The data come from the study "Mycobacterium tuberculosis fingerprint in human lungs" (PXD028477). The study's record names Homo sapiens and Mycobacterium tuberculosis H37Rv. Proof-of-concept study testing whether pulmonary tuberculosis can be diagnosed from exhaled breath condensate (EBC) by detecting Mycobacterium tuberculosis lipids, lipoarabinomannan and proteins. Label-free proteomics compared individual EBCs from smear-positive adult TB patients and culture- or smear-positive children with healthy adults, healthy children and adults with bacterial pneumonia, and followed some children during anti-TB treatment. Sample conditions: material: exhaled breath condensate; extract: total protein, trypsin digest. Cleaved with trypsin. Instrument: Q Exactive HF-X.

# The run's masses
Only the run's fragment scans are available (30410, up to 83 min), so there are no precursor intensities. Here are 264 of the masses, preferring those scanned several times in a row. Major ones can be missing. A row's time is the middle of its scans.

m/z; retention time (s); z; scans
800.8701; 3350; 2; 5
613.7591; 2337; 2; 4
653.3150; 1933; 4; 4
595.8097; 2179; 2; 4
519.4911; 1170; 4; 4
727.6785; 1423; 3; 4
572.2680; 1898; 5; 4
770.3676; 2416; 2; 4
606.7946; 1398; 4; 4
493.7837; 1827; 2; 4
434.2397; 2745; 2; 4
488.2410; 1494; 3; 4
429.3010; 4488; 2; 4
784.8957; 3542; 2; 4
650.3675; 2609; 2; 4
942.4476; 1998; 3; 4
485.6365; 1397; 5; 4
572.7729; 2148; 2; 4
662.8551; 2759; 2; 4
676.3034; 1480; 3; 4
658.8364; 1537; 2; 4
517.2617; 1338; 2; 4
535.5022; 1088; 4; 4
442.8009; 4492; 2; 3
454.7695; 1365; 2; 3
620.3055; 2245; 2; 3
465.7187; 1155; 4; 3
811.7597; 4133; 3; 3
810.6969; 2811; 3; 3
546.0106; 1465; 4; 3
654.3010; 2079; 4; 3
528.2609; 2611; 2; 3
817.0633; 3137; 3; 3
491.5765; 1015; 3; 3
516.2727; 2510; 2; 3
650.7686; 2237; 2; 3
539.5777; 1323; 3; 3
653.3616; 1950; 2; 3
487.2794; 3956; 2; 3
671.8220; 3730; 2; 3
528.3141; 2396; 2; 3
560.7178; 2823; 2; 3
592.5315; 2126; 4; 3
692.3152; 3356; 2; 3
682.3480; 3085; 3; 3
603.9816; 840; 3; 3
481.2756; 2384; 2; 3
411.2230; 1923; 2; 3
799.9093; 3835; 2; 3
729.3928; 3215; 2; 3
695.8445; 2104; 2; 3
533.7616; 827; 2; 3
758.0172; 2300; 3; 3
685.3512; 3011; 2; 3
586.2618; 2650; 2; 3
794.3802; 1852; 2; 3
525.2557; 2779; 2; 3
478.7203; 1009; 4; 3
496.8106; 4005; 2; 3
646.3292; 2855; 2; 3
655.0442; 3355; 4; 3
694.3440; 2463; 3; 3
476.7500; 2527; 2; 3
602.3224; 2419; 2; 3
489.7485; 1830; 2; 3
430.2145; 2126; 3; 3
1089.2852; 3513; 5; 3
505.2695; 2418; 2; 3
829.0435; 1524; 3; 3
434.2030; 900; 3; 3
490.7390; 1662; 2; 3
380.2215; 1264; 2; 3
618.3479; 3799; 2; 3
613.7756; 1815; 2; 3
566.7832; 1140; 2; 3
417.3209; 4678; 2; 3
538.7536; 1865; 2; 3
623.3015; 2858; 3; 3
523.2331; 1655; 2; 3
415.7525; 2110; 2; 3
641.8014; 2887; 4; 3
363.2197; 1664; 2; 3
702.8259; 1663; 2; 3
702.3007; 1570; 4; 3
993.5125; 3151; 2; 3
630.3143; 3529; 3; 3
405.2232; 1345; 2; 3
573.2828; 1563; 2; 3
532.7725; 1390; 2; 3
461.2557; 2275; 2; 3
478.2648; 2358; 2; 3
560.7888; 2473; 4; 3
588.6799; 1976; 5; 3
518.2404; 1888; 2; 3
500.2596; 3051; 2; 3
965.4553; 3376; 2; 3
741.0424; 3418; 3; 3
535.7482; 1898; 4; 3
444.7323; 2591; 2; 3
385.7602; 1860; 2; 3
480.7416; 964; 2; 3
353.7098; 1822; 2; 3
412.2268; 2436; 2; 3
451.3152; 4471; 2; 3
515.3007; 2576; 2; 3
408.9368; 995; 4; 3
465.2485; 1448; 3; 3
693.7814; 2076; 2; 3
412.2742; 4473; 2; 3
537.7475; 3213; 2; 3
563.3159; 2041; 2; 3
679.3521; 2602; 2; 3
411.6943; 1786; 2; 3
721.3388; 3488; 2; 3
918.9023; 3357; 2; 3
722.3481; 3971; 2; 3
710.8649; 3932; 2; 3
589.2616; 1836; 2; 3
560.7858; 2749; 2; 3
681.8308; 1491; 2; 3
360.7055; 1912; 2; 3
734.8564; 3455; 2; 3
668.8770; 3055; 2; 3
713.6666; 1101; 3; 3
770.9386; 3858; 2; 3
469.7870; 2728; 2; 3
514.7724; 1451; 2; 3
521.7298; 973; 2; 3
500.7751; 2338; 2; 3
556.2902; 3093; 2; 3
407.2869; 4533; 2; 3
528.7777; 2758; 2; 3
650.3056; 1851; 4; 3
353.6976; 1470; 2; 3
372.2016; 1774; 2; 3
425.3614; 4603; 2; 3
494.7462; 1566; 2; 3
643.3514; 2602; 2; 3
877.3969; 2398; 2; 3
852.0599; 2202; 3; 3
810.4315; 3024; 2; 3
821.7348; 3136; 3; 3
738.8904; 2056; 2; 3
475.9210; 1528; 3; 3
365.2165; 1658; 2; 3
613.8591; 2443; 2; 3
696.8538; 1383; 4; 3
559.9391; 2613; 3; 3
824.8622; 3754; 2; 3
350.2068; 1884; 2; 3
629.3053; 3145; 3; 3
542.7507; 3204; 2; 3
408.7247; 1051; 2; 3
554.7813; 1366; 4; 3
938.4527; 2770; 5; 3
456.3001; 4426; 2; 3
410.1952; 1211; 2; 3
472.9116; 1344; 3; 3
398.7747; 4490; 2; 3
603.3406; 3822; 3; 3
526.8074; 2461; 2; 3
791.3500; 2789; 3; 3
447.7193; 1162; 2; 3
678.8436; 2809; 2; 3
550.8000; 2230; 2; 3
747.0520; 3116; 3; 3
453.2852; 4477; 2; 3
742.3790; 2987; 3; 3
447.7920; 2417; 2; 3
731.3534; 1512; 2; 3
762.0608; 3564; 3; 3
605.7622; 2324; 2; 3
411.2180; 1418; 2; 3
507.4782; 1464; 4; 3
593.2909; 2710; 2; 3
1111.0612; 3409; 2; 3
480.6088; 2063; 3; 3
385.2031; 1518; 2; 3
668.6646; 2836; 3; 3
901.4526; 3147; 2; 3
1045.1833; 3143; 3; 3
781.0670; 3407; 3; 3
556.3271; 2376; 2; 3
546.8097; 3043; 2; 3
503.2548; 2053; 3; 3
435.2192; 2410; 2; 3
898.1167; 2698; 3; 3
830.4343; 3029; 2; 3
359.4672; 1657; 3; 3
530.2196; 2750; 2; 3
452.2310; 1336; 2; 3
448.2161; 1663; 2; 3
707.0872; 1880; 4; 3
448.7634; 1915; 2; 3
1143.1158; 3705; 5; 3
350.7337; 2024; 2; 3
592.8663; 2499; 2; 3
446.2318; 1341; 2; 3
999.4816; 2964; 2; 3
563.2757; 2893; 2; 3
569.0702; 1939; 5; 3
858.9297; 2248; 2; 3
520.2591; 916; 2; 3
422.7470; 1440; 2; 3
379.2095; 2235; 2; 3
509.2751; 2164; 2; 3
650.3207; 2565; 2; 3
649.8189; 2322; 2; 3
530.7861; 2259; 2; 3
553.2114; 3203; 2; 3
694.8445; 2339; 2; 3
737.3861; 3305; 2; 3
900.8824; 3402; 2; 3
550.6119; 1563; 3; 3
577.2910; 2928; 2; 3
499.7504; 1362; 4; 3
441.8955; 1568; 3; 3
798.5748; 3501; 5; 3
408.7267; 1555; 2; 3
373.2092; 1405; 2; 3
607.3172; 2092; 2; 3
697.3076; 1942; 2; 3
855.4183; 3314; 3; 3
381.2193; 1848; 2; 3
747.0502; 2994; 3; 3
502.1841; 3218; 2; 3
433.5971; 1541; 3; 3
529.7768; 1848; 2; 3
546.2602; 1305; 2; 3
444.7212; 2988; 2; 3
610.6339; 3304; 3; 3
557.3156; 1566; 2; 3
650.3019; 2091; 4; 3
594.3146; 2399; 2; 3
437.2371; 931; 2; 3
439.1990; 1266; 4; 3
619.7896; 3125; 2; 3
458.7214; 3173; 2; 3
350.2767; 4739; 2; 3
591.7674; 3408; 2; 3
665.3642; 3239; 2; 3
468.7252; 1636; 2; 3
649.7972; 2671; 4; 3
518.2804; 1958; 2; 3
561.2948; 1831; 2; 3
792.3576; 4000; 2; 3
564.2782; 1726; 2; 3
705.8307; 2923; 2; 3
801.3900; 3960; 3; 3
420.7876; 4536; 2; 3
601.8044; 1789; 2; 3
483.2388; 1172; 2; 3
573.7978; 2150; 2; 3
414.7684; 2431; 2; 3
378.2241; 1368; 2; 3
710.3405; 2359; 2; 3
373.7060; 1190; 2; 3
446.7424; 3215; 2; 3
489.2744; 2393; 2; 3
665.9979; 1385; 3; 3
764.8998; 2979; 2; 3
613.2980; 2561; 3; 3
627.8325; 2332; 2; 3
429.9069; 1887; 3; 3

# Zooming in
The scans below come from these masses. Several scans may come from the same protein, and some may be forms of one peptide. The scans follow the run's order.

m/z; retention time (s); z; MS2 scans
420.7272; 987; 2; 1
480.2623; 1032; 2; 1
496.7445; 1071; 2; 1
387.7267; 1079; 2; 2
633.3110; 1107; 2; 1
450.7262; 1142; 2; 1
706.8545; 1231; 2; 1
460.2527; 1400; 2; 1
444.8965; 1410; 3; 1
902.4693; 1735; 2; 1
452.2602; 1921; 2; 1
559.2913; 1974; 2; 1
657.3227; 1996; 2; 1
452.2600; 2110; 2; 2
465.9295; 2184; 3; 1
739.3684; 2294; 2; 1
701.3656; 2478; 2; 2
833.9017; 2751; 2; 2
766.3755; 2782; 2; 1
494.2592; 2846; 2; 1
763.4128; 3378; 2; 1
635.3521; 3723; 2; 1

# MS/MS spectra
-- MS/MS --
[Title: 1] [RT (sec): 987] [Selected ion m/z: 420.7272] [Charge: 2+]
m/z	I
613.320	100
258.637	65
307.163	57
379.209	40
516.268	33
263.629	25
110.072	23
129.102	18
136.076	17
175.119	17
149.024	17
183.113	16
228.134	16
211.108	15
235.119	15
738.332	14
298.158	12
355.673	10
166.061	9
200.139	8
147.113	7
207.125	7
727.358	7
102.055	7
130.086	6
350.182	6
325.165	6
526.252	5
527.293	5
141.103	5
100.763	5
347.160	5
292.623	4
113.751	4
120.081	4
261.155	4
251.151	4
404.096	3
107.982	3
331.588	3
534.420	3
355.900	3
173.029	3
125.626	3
Candidates, best first:
1. INPHGFR (98%)
From: Small ribosomal subunit protein uS3 (rpsC, P9WH37)
Marked peaks: [(110.072, "Imm-H"), (120.081, "Imm-F"), (175.119, "y1"), (200.139, "a2"), (207.125, "int(PH-CO)"), (211.108, "b2-NH3"), (228.134, "b2"), (235.119, "int(PH)"), (258.637, "y4 2+"), (307.163, "y5 2+"), (355.673, "y6-NH3 2+"), (379.209, "y3"), (516.268, "y4"), (613.320, "y5"), (727.358, "y6")]

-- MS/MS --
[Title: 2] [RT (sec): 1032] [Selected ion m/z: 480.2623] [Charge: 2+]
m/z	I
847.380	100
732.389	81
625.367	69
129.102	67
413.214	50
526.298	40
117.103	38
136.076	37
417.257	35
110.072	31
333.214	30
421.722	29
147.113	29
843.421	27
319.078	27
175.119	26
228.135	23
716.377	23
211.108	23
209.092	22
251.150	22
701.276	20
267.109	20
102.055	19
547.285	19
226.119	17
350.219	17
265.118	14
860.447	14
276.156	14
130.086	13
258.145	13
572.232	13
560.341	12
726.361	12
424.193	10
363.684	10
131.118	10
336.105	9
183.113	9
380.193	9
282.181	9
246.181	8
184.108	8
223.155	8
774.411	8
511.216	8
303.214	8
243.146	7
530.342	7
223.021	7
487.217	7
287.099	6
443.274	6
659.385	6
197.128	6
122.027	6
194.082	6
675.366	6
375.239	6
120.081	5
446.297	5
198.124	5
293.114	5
Candidates, best first:
1. VQGDNISVK (99%)
From: Putative phthiocerol dimycocerosate transporter LppX (lppX, P9WK65)
Marked peaks: [(129.102, "y1-H2O"), (130.086, "y1-NH3"), (147.113, "y1"), (211.108, "b2-NH3"), (228.135, "b2"), (246.181, "y2"), (287.099, "int(GDN)"), (333.214, "y3"), (421.722, "y8-H2O 2+"), (446.297, "y4"), (560.341, "y5"), (675.366, "y6"), (732.389, "y7"), (843.421, "y8-NH3"), (860.447, "y8")]

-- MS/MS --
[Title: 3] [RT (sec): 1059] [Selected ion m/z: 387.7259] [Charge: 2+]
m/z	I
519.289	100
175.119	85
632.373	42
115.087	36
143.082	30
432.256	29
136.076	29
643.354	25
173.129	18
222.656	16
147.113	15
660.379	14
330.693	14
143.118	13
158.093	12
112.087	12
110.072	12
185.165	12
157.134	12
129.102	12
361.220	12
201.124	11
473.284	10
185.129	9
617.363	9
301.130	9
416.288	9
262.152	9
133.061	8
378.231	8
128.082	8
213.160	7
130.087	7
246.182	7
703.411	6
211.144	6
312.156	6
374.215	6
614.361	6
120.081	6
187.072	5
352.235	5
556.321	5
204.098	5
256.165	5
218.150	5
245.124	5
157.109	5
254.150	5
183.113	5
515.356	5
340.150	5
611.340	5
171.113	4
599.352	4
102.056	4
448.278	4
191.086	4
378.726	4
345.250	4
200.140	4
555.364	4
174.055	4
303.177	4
Candidates, best first:
1. AALSAVSR (99%)
From: Fatty acyl-CoA reductase Rv0547c (Rv0547c, O06413)
Marked peaks: [(112.087, "Imm-R-NH3"), (115.087, "a2"), (143.082, "b2"), (143.118, "int(AV-CO)"), (157.109, "y1-H2O"), (157.134, "int(AL-CO)"), (158.093, "y1-NH3"), (171.113, "int(AV)"), (173.129, "int(LS-CO)"), (175.119, "y1"), (183.113, "int(LS-H2O)"), (185.129, "int(AL)"), (201.124, "int(LS)"), (245.124, "y2-NH3"), (256.165, "b3"), (262.152, "y2"), (361.220, "y3"), (378.726, "p-H2O 2+"), (432.256, "y4"), (519.289, "y5"), (614.361, "y6-H2O"), (632.373, "y6"), (703.411, "y7")]

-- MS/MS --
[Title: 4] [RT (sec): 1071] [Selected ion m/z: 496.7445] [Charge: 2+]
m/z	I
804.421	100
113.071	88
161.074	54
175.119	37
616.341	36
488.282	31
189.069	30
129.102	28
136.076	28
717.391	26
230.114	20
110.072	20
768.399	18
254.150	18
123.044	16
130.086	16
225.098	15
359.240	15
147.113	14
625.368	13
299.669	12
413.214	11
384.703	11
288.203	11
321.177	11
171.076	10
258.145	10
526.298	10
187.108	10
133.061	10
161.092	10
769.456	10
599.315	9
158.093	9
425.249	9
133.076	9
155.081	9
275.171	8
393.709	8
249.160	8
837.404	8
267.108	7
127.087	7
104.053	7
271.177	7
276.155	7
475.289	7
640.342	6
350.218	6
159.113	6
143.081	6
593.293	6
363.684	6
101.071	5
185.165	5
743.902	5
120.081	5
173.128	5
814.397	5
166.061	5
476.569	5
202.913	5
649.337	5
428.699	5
Candidates, best first:
1. GMSTQEAIR (99%)
From: Trehalose monomycolate exporter MmpL3 (mmpL3, P9WJV5)
Marked peaks: [(101.071, "Imm-Q"), (104.053, "Imm-M"), (158.093, "y1-NH3"), (161.074, "a2"), (175.119, "y1"), (189.069, "b2"), (230.114, "int(TQ)"), (271.177, "y2-NH3"), (288.203, "y2"), (299.669, "y5-H2O 2+"), (359.240, "y3"), (393.709, "y7-H2O 2+"), (488.282, "y4"), (599.315, "y5-NH3"), (616.341, "y5"), (717.391, "y6"), (804.421, "y7")]

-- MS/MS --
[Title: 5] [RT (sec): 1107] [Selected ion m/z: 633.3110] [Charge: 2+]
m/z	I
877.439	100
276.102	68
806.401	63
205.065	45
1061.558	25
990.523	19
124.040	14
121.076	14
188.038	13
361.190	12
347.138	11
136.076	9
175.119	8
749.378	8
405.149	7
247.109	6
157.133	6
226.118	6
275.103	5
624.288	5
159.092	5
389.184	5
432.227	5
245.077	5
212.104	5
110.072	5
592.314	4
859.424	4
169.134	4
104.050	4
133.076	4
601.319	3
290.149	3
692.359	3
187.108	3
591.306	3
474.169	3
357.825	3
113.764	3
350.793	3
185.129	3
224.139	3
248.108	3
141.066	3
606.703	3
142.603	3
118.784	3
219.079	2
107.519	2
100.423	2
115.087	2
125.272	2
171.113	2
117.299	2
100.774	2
Candidates, best first:
1. GM(ox)AIAGGTSEVTR (99%)
From: Probable acyl-CoA dehydrogenase FadE22 (fadE22, I6X654)
Marked peaks: [(141.066, "b2-CH4SO"), (157.133, "int(AI-CO)"), (175.119, "y1"), (185.129, "int(AI)"), (205.065, "b2"), (212.104, "b3-CH4SO"), (219.079, "int(M(ox)A)"), (248.108, "a3"), (276.102, "b3"), (361.190, "a4"), (389.184, "b4"), (591.306, "y5"), (692.359, "y6"), (749.378, "y7"), (806.401, "y8"), (859.424, "y9-H2O"), (877.439, "y9"), (990.523, "y10"), (1061.558, "y11")]

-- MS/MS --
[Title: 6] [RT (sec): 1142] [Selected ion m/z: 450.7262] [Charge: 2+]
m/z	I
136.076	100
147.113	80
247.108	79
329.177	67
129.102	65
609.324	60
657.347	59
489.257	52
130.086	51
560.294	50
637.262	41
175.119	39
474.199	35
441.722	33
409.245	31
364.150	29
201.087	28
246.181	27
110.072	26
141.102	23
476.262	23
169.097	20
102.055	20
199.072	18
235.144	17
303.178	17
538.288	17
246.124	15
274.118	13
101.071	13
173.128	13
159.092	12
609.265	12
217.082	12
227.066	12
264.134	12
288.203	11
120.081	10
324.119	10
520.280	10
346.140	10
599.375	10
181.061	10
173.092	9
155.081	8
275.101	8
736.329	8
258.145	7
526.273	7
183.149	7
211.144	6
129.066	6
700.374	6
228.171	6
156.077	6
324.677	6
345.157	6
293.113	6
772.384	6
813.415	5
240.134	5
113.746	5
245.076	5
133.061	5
Candidates, best first:
1. QYAEYVK (99%)
From: Small ribosomal subunit protein uS3 (rpsC, P9WH37)
Marked peaks: [(101.071, "a1"), (102.055, "Imm-E"), (129.102, "y1-H2O"), (130.086, "y1-NH3"), (136.076, "Imm-Y"), (147.113, "y1"), (228.171, "y2-H2O"), (246.181, "y2"), (264.134, "a2"), (274.118, "b2-H2O"), (275.101, "b2-NH3"), (345.157, "b3-H2O"), (346.140, "b3-NH3"), (364.150, "int(YAE)"), (409.245, "y3"), (441.722, "p-H2O 2+"), (474.199, "b4-H2O"), (520.280, "y4-H2O"), (538.288, "y4"), (609.324, "y5"), (637.262, "b5-H2O"), (736.329, "b6-H2O"), (772.384, "y6")]

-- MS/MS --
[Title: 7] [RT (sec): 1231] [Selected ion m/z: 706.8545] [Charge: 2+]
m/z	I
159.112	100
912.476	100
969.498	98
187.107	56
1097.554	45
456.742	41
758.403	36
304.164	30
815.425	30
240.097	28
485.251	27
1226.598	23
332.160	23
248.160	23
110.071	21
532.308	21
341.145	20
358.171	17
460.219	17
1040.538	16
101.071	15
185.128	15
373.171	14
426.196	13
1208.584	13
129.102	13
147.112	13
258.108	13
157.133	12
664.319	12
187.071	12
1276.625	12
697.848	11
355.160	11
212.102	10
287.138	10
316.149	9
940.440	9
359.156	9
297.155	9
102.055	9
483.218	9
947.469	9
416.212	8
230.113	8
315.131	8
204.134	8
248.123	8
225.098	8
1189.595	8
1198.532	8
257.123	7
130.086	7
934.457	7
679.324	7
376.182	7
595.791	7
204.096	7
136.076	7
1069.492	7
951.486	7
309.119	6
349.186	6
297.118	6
Candidates, best first:
1. SVEGAGPGPEGNITK (99%)
From: Probable acyl-CoA dehydrogenase FadE22 (fadE22, I6X654)
Marked peaks: [(102.055, "Imm-E"), (129.102, "y1-H2O"), (130.086, "y1-NH3"), (147.112, "y1"), (159.112, "a2"), (187.071, "int(EG)"), (187.107, "b2"), (212.102, "int(GPG)"), (240.097, "int(EGA-H2O)"), (248.160, "y2"), (258.108, "int(EGA)"), (315.131, "int(EGAG)"), (316.149, "b3"), (341.145, "int(GPEG)"), (355.160, "b4-H2O"), (373.171, "b4"), (426.196, "b5-H2O"), (456.742, "y9 2+"), (483.218, "b6-H2O"), (485.251, "y10 2+"), (532.308, "y5"), (697.848, "p-H2O 2+"), (758.403, "y7"), (815.425, "y8"), (912.476, "y9"), (951.486, "y10-H2O"), (969.498, "y10"), (1040.538, "y11"), (1097.554, "y12"), (1208.584, "y13-H2O"), (1226.598, "y13")]

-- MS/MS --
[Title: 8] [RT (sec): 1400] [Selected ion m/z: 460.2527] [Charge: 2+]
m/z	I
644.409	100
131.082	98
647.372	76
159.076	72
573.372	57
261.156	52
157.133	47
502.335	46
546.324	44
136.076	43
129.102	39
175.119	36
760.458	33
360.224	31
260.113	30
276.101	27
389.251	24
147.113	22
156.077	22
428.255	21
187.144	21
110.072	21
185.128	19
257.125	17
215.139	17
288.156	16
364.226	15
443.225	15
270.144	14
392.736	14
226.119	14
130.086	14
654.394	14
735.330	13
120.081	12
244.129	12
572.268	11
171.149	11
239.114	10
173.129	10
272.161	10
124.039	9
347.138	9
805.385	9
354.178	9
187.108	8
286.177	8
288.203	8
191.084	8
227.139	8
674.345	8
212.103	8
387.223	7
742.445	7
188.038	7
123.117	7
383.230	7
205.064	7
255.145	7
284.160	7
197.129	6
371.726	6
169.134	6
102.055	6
Candidates, best first:
1. AGM(ox)AAITLR (90%)
From: Medium/long-chain-fatty-acid--CoA ligase FadD6 (fadD6, O05307)
Marked peaks: [(175.119, "y1"), (212.103, "b3-CH4SO"), (276.101, "b3"), (286.177, "int(AIT)"), (288.203, "y2"), (347.138, "b4"), (354.178, "b5-CH4SO"), (387.223, "y7-H2O 2+"), (389.251, "y3"), (428.255, "p-CH4SO 2+"), (502.335, "y4"), (573.372, "y5"), (644.409, "y6")]

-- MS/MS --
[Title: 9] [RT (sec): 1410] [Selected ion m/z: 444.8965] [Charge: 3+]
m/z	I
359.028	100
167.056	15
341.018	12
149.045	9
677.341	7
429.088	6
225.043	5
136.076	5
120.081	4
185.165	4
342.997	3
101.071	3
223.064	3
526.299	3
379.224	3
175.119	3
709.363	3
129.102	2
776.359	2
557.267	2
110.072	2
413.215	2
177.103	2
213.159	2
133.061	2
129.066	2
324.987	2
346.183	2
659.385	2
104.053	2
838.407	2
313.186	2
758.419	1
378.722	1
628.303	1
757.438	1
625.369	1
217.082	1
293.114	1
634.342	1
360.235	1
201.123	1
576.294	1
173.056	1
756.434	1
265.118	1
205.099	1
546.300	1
Candidates, best first:
1. RDGIDAASEIASK (90%)
From: Transcriptional regulatory protein PdtaR (pdtaR, P9WGM3)
Marked peaks: [(129.102, "y1-H2O"), (201.123, "y4-NH3 2+"), (557.267, "b5"), (628.303, "b6"), (634.342, "y6"), (758.419, "y8-H2O")]
Likely interfering peptide: GAGFYEYADGKR [z=3] - b2 129.066, y1 175.119, y3 360.235, y5 546.300, y6 709.363, y7 838.407

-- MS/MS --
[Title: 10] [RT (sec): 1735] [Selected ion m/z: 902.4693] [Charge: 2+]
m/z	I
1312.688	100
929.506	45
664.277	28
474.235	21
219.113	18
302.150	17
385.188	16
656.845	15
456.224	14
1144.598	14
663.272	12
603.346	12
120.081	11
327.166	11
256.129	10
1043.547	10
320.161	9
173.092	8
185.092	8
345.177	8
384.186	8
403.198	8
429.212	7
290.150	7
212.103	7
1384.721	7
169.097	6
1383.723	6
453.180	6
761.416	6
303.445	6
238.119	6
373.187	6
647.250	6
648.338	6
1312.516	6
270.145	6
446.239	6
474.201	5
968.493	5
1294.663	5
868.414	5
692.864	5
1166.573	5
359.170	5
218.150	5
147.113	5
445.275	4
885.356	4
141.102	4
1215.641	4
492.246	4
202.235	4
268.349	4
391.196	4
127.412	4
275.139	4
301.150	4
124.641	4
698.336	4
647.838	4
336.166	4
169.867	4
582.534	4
Candidates, best first:
1. FATTAPATNPASASAVQAK (99%)
From: Medium/long-chain-fatty-acid--CoA ligase FadD6 (fadD6, O05307)
Marked peaks: [(120.081, "Imm-F"), (141.102, "int(AP-CO)"), (147.113, "y1"), (169.097, "int(AP)"), (173.092, "int(AT)"), (212.103, "int(NP)"), (218.150, "y2"), (219.113, "b2"), (238.119, "int(PAS-H2O)"), (256.129, "int(PAS)"), (270.145, "int(TAP)"), (302.150, "b3-H2O"), (320.161, "b3"), (327.166, "int(PASA)"), (345.177, "int(ATTA)"), (384.186, "int(PATN)"), (403.198, "b4-H2O"), (445.275, "y4"), (474.235, "b5-H2O"), (492.246, "b5"), (603.346, "y6"), (647.838, "y14-H2O 2+"), (648.338, "y14-NH3 2+"), (656.845, "y14 2+"), (761.416, "y8"), (929.506, "y10"), (1043.547, "y11"), (1144.598, "y12"), (1215.641, "y13"), (1312.688, "y14"), (1383.723, "y15"), (1384.721, "y15 isotope")]

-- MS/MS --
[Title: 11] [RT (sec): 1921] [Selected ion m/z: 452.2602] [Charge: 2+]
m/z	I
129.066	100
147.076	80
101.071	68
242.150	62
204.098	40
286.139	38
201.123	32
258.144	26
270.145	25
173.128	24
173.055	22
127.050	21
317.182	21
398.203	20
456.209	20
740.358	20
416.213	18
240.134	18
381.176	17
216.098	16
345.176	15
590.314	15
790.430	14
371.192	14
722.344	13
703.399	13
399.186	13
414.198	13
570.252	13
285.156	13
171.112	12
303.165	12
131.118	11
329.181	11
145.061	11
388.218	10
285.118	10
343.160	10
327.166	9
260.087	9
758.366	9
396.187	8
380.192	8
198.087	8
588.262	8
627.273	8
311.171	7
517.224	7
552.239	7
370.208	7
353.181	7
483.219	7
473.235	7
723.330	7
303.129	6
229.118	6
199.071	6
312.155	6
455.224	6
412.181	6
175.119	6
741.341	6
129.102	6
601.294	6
Candidates, best first:
1. LSLGGISEK (70%)
From: Trehalose monomycolate exporter MmpL3 (mmpL3, P9WJV5), if the peptide is right
Marked peaks: [(129.102, "y1-H2O"), (173.128, "a2"), (201.123, "b2"), (258.144, "y2-H2O"), (345.176, "y3-H2O"), (590.314, "y6"), (703.399, "y7"), (790.430, "y8")]
Likely interfering peptide: GDLQSSLGAG [z=2] - y2 147.076, b2 173.055, y3 204.098, b3 286.139, y4 317.182, b4 414.198, b6 588.262, b8 758.366

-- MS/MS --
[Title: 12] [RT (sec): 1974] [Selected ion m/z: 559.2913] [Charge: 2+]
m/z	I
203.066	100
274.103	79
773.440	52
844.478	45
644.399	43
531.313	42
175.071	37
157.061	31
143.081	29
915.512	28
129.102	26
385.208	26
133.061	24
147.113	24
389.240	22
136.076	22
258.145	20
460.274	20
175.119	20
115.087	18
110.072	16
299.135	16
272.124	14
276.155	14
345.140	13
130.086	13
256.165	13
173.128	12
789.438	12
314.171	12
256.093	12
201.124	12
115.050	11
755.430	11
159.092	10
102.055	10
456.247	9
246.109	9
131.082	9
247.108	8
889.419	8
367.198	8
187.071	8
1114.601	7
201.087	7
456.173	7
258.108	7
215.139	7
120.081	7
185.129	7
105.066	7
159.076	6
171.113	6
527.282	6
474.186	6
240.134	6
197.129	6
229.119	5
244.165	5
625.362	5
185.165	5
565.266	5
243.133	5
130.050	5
Candidates, best first:
1. SDAAEIAALEK (99%)
From: Probable acyl-CoA dehydrogenase FadE22 (fadE22, I6X654)
Marked peaks: [(102.055, "Imm-E"), (115.087, "int(AA-CO)"), (129.102, "y1-H2O"), (130.086, "y1-NH3"), (143.081, "int(AA)"), (147.113, "y1"), (159.076, "int(DA-CO)"), (175.071, "a2"), (185.129, "int(IA)"), (187.071, "int(DA)"), (201.087, "int(AE)"), (203.066, "b2"), (215.139, "int(EI-CO)"), (243.133, "int(EI)"), (246.109, "a3"), (256.093, "b3-H2O"), (256.165, "int(IAA)"), (258.108, "int(DAA)"), (258.145, "y2-H2O"), (272.124, "int(AAE)"), (274.103, "b3"), (276.155, "y2"), (314.171, "int(AEI)"), (345.140, "b4"), (385.208, "int(AAEI)"), (389.240, "y3"), (456.173, "b5-H2O"), (460.274, "y4"), (474.186, "b5"), (531.313, "y5"), (644.399, "y6"), (755.430, "y7-H2O"), (773.440, "y7"), (844.478, "y8"), (915.512, "y9")]

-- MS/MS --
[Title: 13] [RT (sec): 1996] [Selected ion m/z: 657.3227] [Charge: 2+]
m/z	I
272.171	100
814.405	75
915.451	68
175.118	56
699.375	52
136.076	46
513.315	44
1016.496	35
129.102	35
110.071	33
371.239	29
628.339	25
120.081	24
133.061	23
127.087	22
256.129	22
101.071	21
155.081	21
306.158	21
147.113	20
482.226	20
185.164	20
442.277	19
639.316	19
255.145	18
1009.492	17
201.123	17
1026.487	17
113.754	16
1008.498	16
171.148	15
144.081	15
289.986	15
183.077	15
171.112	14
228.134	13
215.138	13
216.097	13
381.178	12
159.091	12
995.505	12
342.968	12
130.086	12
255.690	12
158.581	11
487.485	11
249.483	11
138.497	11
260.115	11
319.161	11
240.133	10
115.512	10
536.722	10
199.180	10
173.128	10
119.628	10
Candidates, best first:
1. (ac)-TGPTTDADAAVPR (99%)
From: Transcriptional regulatory protein PdtaR (pdtaR, P9WGM3)
Marked peaks: [(127.087, "int(GP-CO)"), (155.081, "int(GP)"), (171.112, "int(AV)"), (175.118, "y1"), (183.077, "b2-H2O"), (255.145, "y2-NH3"), (256.129, "int(GPT)"), (272.171, "y2"), (306.158, "y6-NH3 2+"), (371.239, "y3"), (381.178, "b4-H2O"), (442.277, "y4"), (482.226, "b5-H2O"), (513.315, "y5"), (628.339, "y6"), (699.375, "y7"), (814.405, "y8"), (915.451, "y9"), (1016.496, "y10")]

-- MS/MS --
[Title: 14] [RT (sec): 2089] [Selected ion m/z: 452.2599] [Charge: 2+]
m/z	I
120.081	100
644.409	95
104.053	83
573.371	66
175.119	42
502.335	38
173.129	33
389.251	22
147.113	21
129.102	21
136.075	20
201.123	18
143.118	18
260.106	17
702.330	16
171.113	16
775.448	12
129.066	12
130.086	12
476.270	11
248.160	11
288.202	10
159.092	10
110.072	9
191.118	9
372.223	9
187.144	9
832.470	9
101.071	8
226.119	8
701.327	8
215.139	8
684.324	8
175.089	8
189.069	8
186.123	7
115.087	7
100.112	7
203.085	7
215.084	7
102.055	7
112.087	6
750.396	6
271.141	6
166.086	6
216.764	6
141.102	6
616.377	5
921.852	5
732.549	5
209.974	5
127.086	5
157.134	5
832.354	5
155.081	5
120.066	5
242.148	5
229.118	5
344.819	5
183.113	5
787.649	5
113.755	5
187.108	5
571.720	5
Compared with scan 8, the neutral mass is about 15.99 Da lighter. Shared peaks include that scan's y1, y2, y3, y4, y5 and y6.
Candidates, best first:
1. AGMAAITLR (99%)
From: Medium/long-chain-fatty-acid--CoA ligase FadD6 (fadD6, O05307)
Marked peaks: [(101.071, "a2"), (104.053, "Imm-M"), (112.087, "Imm-R-NH3"), (129.066, "b2"), (175.089, "int(MA-CO)"), (175.119, "y1"), (187.144, "int(IT-CO)"), (189.069, "int(GM)"), (203.085, "int(MA)"), (215.139, "int(IT)"), (260.106, "b3"), (288.202, "y2"), (372.223, "y3-NH3"), (389.251, "y3"), (502.335, "y4"), (573.371, "y5"), (644.409, "y6"), (775.448, "y7"), (832.470, "y8")]

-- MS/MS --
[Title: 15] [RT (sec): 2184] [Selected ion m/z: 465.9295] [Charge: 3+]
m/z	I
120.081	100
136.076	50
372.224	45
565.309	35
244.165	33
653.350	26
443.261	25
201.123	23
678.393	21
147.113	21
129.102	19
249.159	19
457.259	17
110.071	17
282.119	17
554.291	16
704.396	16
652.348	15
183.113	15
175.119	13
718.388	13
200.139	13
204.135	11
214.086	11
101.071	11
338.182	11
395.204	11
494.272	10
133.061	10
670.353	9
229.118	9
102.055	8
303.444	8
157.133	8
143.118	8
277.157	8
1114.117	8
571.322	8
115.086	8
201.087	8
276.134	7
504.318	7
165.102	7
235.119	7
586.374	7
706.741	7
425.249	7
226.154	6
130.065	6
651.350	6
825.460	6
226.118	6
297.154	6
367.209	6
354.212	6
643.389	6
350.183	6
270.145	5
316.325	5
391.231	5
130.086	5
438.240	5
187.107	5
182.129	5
Candidates, best first:
1. SGHIVAIFQAPAGK (99%)
From: Trehalose monomycolate exporter MmpL3 (mmpL3, P9WJV5)
Marked peaks: [(101.071, "Imm-Q"), (110.071, "Imm-H"), (120.081, "Imm-F"), (129.102, "y1-H2O"), (130.086, "y1-NH3"), (147.113, "y1"), (187.107, "y2-NH3"), (204.135, "y2"), (226.118, "int(PAG)"), (276.134, "int(FQ)"), (282.119, "b3"), (297.154, "int(QAP)"), (354.212, "y4-H2O"), (367.209, "a4"), (372.224, "y4"), (395.204, "b4"), (443.261, "y5"), (494.272, "b5"), (554.291, "y6-NH3"), (565.309, "b6"), (571.322, "y6"), (678.393, "b7"), (718.388, "y7"), (825.460, "b8")]

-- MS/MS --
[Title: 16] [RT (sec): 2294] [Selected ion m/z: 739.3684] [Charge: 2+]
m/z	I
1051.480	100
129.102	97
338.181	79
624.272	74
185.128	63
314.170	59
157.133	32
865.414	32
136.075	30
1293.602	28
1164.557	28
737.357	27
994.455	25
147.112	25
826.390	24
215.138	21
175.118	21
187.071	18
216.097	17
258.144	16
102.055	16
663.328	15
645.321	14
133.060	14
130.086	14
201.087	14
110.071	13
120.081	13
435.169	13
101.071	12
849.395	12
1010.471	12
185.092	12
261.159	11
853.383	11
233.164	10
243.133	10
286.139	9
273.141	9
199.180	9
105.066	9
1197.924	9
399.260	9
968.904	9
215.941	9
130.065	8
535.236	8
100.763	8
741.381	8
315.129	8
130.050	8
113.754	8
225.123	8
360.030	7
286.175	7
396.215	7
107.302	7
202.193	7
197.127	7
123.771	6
Candidates, best first:
1. IAELGEQIGNDYR (99%)
From: Hypoxanthine-guanine phosphoribosyltransferase (hpt, P9WHQ9)
Marked peaks: [(101.071, "Imm-Q"), (102.055, "Imm-E"), (136.075, "Imm-Y"), (157.133, "a2"), (175.118, "y1"), (185.128, "b2"), (187.071, "int(GE)"), (201.087, "int(AE)"), (215.138, "int(EL-CO)"), (225.123, "int(EL-H2O)"), (243.133, "int(EL)"), (286.175, "a3"), (314.170, "b3"), (315.129, "int(GEQ)"), (338.181, "y2"), (624.272, "y5"), (737.357, "y6"), (741.381, "b7"), (865.414, "y7"), (994.455, "y8"), (1051.480, "y9"), (1164.557, "y10"), (1293.602, "y11")]

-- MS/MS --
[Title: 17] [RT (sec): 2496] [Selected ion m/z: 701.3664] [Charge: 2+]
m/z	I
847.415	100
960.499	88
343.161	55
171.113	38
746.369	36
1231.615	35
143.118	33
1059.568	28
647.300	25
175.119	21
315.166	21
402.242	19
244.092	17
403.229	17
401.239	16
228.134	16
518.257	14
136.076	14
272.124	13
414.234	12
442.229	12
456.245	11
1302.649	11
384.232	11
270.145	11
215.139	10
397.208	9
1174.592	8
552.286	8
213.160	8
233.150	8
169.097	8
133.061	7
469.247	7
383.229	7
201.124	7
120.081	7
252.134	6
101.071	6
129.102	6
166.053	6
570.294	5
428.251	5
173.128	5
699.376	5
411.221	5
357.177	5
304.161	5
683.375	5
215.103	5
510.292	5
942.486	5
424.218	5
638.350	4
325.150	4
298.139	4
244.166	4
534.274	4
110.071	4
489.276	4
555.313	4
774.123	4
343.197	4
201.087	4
Candidates, best first:
1. VAGDVLTVEDVER (99%)
From: Medium/long-chain-fatty-acid--CoA ligase FadD6 (fadD6, O05307)
Marked peaks: [(143.118, "a2"), (171.113, "b2"), (173.128, "int(TV-CO)"), (175.119, "y1"), (201.124, "int(TV)"), (213.160, "int(VL)"), (215.103, "int(DV)"), (215.139, "int(LT)"), (228.134, "b3"), (244.092, "int(AGD)"), (272.124, "int(GDV)"), (304.161, "y2"), (315.166, "a4"), (325.150, "b4-H2O"), (343.161, "b4"), (403.229, "y3"), (414.234, "a5"), (442.229, "b5"), (518.257, "y4"), (555.313, "b6"), (638.350, "b7-H2O"), (647.300, "y5"), (746.369, "y6"), (847.415, "y7"), (942.486, "y8-H2O"), (960.499, "y8"), (1059.568, "y9"), (1174.592, "y10"), (1231.615, "y11"), (1302.649, "y12")]

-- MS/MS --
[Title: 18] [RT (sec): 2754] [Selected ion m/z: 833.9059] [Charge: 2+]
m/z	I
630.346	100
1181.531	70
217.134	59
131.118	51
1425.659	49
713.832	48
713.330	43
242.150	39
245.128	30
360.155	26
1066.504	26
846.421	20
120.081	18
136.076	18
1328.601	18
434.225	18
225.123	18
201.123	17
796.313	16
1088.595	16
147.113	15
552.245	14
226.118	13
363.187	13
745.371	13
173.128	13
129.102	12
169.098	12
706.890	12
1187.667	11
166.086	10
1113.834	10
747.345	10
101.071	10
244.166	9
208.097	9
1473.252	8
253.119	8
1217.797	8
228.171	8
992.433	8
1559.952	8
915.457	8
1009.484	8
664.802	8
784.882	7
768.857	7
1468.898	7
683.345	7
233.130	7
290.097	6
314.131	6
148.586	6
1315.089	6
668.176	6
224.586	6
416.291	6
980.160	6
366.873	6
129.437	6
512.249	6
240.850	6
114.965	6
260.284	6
Candidates, best first:
1. LQPFDGYTDPVASEK (99%)
From: Medium/long-chain-fatty-acid--CoA ligase FadD6 (fadD6, O05307)
Marked peaks: [(101.071, "Imm-Q"), (120.081, "Imm-F"), (129.102, "y1-H2O"), (136.076, "Imm-Y"), (147.113, "y1"), (217.134, "int(PF-CO)"), (225.123, "b2-NH3"), (226.118, "int(QP)"), (242.150, "b2"), (245.128, "int(PF)"), (360.155, "int(PFD)"), (363.187, "y3"), (434.225, "y4"), (630.346, "y6"), (664.802, "y12 2+"), (713.330, "y13 2+"), (713.832, "y13 2+ isotope"), (745.371, "y7"), (846.421, "y8"), (1009.484, "y9"), (1066.504, "y10"), (1181.531, "y11"), (1328.601, "y12"), (1425.659, "y13")]

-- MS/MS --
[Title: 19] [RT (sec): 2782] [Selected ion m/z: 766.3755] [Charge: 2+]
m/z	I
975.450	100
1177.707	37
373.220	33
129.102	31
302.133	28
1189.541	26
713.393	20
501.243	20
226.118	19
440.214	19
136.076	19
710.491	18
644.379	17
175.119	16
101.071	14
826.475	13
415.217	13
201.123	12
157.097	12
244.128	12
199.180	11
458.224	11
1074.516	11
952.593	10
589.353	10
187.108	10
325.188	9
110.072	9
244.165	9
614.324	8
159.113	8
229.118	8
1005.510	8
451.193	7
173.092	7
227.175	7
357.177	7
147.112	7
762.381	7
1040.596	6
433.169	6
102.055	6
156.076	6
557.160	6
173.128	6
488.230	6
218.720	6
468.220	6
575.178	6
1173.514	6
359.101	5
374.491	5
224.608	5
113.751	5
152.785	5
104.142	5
Candidates, best first:
1. GVSVDVPENFDPTR (99%)
From: Probable acyl-CoA dehydrogenase FadE22 (fadE22, I6X654)
Marked peaks: [(102.055, "Imm-E"), (129.102, "a2"), (157.097, "b2"), (159.113, "int(VS-CO)"), (175.119, "y1"), (187.108, "int(VS)"), (226.118, "b3-H2O"), (244.128, "b3"), (302.133, "int(SVD)"), (325.188, "b4-H2O"), (373.220, "y3"), (440.214, "b5-H2O"), (458.224, "b5"), (488.230, "y8 2+"), (975.450, "y8"), (1074.516, "y9"), (1189.541, "y10")]

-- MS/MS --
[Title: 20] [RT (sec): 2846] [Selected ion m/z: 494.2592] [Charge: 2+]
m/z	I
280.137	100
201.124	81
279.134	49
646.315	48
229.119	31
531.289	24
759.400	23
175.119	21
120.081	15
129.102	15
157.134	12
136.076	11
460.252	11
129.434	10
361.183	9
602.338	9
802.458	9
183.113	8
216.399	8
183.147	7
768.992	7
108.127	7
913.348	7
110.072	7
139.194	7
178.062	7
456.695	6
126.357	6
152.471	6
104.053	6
Candidates, best first:
1. DLLDAVADR (98%)
From: Fatty acyl-CoA reductase Rv0547c (Rv0547c, O06413)
Marked peaks: [(175.119, "y1"), (201.124, "a2"), (229.119, "b2"), (361.183, "y3"), (460.252, "y4"), (531.289, "y5"), (646.315, "y6"), (759.400, "y7")]

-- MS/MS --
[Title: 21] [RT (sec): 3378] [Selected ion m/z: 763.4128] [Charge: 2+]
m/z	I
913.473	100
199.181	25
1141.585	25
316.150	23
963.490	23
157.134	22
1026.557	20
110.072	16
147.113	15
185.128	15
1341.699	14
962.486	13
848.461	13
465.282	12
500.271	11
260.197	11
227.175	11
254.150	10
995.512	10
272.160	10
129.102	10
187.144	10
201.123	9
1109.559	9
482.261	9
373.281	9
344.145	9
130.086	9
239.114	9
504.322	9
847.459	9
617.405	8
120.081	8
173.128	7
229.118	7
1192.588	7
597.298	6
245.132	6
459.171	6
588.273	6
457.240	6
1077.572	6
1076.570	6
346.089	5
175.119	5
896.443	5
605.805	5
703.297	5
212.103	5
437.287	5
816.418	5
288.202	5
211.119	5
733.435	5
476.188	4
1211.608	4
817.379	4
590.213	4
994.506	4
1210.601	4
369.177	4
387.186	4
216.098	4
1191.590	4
Candidates, best first:
1. AISLDLPAQAEELR (99%)
From: Probable acyl-CoA dehydrogenase FadE22 (fadE22, I6X654)
Marked peaks: [(157.134, "a2"), (175.119, "y1"), (185.128, "b2"), (254.150, "b3-H2O"), (272.160, "b3"), (288.202, "y2"), (316.150, "int(SLD)"), (457.240, "y8 2+"), (482.261, "b5-H2O"), (500.271, "b5"), (816.418, "y7"), (896.443, "y8-NH3"), (913.473, "y8"), (1026.557, "y9"), (1141.585, "y10"), (1341.699, "y12")]

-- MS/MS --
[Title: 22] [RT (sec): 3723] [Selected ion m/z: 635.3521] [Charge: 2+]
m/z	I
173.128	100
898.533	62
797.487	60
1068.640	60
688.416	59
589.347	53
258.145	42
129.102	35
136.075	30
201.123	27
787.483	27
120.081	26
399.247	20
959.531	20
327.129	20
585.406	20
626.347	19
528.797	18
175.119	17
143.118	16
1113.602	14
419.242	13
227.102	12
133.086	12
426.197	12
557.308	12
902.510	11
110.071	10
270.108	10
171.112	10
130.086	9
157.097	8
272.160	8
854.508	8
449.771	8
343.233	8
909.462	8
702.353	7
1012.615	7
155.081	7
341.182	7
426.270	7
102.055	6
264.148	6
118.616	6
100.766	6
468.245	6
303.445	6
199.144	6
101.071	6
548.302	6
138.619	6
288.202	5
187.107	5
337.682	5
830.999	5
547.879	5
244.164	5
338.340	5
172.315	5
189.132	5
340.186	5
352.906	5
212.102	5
Candidates, best first:
1. GVGPGDVVGIMLR (99%)
From: Medium/long-chain-fatty-acid--CoA ligase FadD6 (fadD6, O05307)
Marked peaks: [(129.102, "a2"), (157.097, "b2"), (175.119, "y1"), (212.102, "int(GPG)"), (270.108, "int(PGD)"), (288.202, "y2"), (327.129, "int(GPGD)"), (419.242, "y3"), (468.245, "int(PGDVV)"), (528.797, "y10 2+"), (548.302, "y11-H2O 2+"), (557.308, "y11 2+"), (589.347, "y5"), (626.347, "p-H2O 2+"), (688.416, "y6"), (787.483, "y7"), (902.510, "y8"), (959.531, "y9"), (1113.602, "y11")]

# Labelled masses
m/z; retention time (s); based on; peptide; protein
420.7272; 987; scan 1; INPHGFR; rpsC
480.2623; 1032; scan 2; VQGDNISVK; lppX
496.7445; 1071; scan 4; GMSTQEAIR; mmpL3
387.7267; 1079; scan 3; AALSAVSR; Rv0547c
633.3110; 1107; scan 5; GM(ox)AIAGGTSEVTR; fadE22
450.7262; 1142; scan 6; QYAEYVK; rpsC
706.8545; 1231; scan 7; SVEGAGPGPEGNITK; fadE22
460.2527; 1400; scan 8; AGM(ox)AAITLR; fadD6
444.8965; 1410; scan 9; RDGIDAASEIASK; pdtaR
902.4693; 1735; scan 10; FATTAPATNPASASAVQAK; fadD6
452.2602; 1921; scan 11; LSLGGISEK (uncertain); mmpL3, if the peptide is right
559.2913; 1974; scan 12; SDAAEIAALEK; fadE22
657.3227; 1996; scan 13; (ac)-TGPTTDADAAVPR; pdtaR
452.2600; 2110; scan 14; AGMAAITLR; fadD6
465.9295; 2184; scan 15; SGHIVAIFQAPAGK; mmpL3
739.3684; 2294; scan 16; IAELGEQIGNDYR; hpt
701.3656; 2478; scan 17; VAGDVLTVEDVER; fadD6
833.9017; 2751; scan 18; LQPFDGYTDPVASEK; fadD6
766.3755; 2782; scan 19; GVSVDVPENFDPTR; fadE22
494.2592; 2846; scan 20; DLLDAVADR; Rv0547c
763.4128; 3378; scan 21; AISLDLPAQAEELR; fadE22
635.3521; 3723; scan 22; GVGPGDVVGIMLR; fadD6

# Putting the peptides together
- Scans 1 and 6: 2 peptides of Small ribosomal subunit protein uS3 (rpsC, P9WH37). These scans cover residues 5-11 and 27-33 of its 274 residues.
- Scans 3 and 20: 2 peptides of Fatty acyl-CoA reductase Rv0547c (Rv0547c, O06413). These scans cover residues 75-83 and 197-204 of its 294 residues.
- Scans 4 and 15: 2 peptides of Trehalose monomycolate exporter MmpL3 (mmpL3, P9WJV5). These scans cover residues 66-79 and 656-664 of its 944 residues. Scan 11 may belong here too.
- Scans 5, 7, 12, 19 and 21: 5 peptides of Probable acyl-CoA dehydrogenase FadE22 (fadE22, I6X654). These scans cover residues 168-181, 352-365, 370-380, 637-651 and 692-704 of its 721 residues.
- Scans 8, 10, 14, 17, 18 and 22: 5 peptides of Medium/long-chain-fatty-acid--CoA ligase FadD6 (fadD6, O05307). These scans cover residues 93-105, 168-199, 410-424 and 501-509 of its 597 residues.
- Scans 9 and 13: 2 peptides of Transcriptional regulatory protein PdtaR (pdtaR, P9WGM3). These scans cover residues 2-14 and 71-83 of its 205 residues.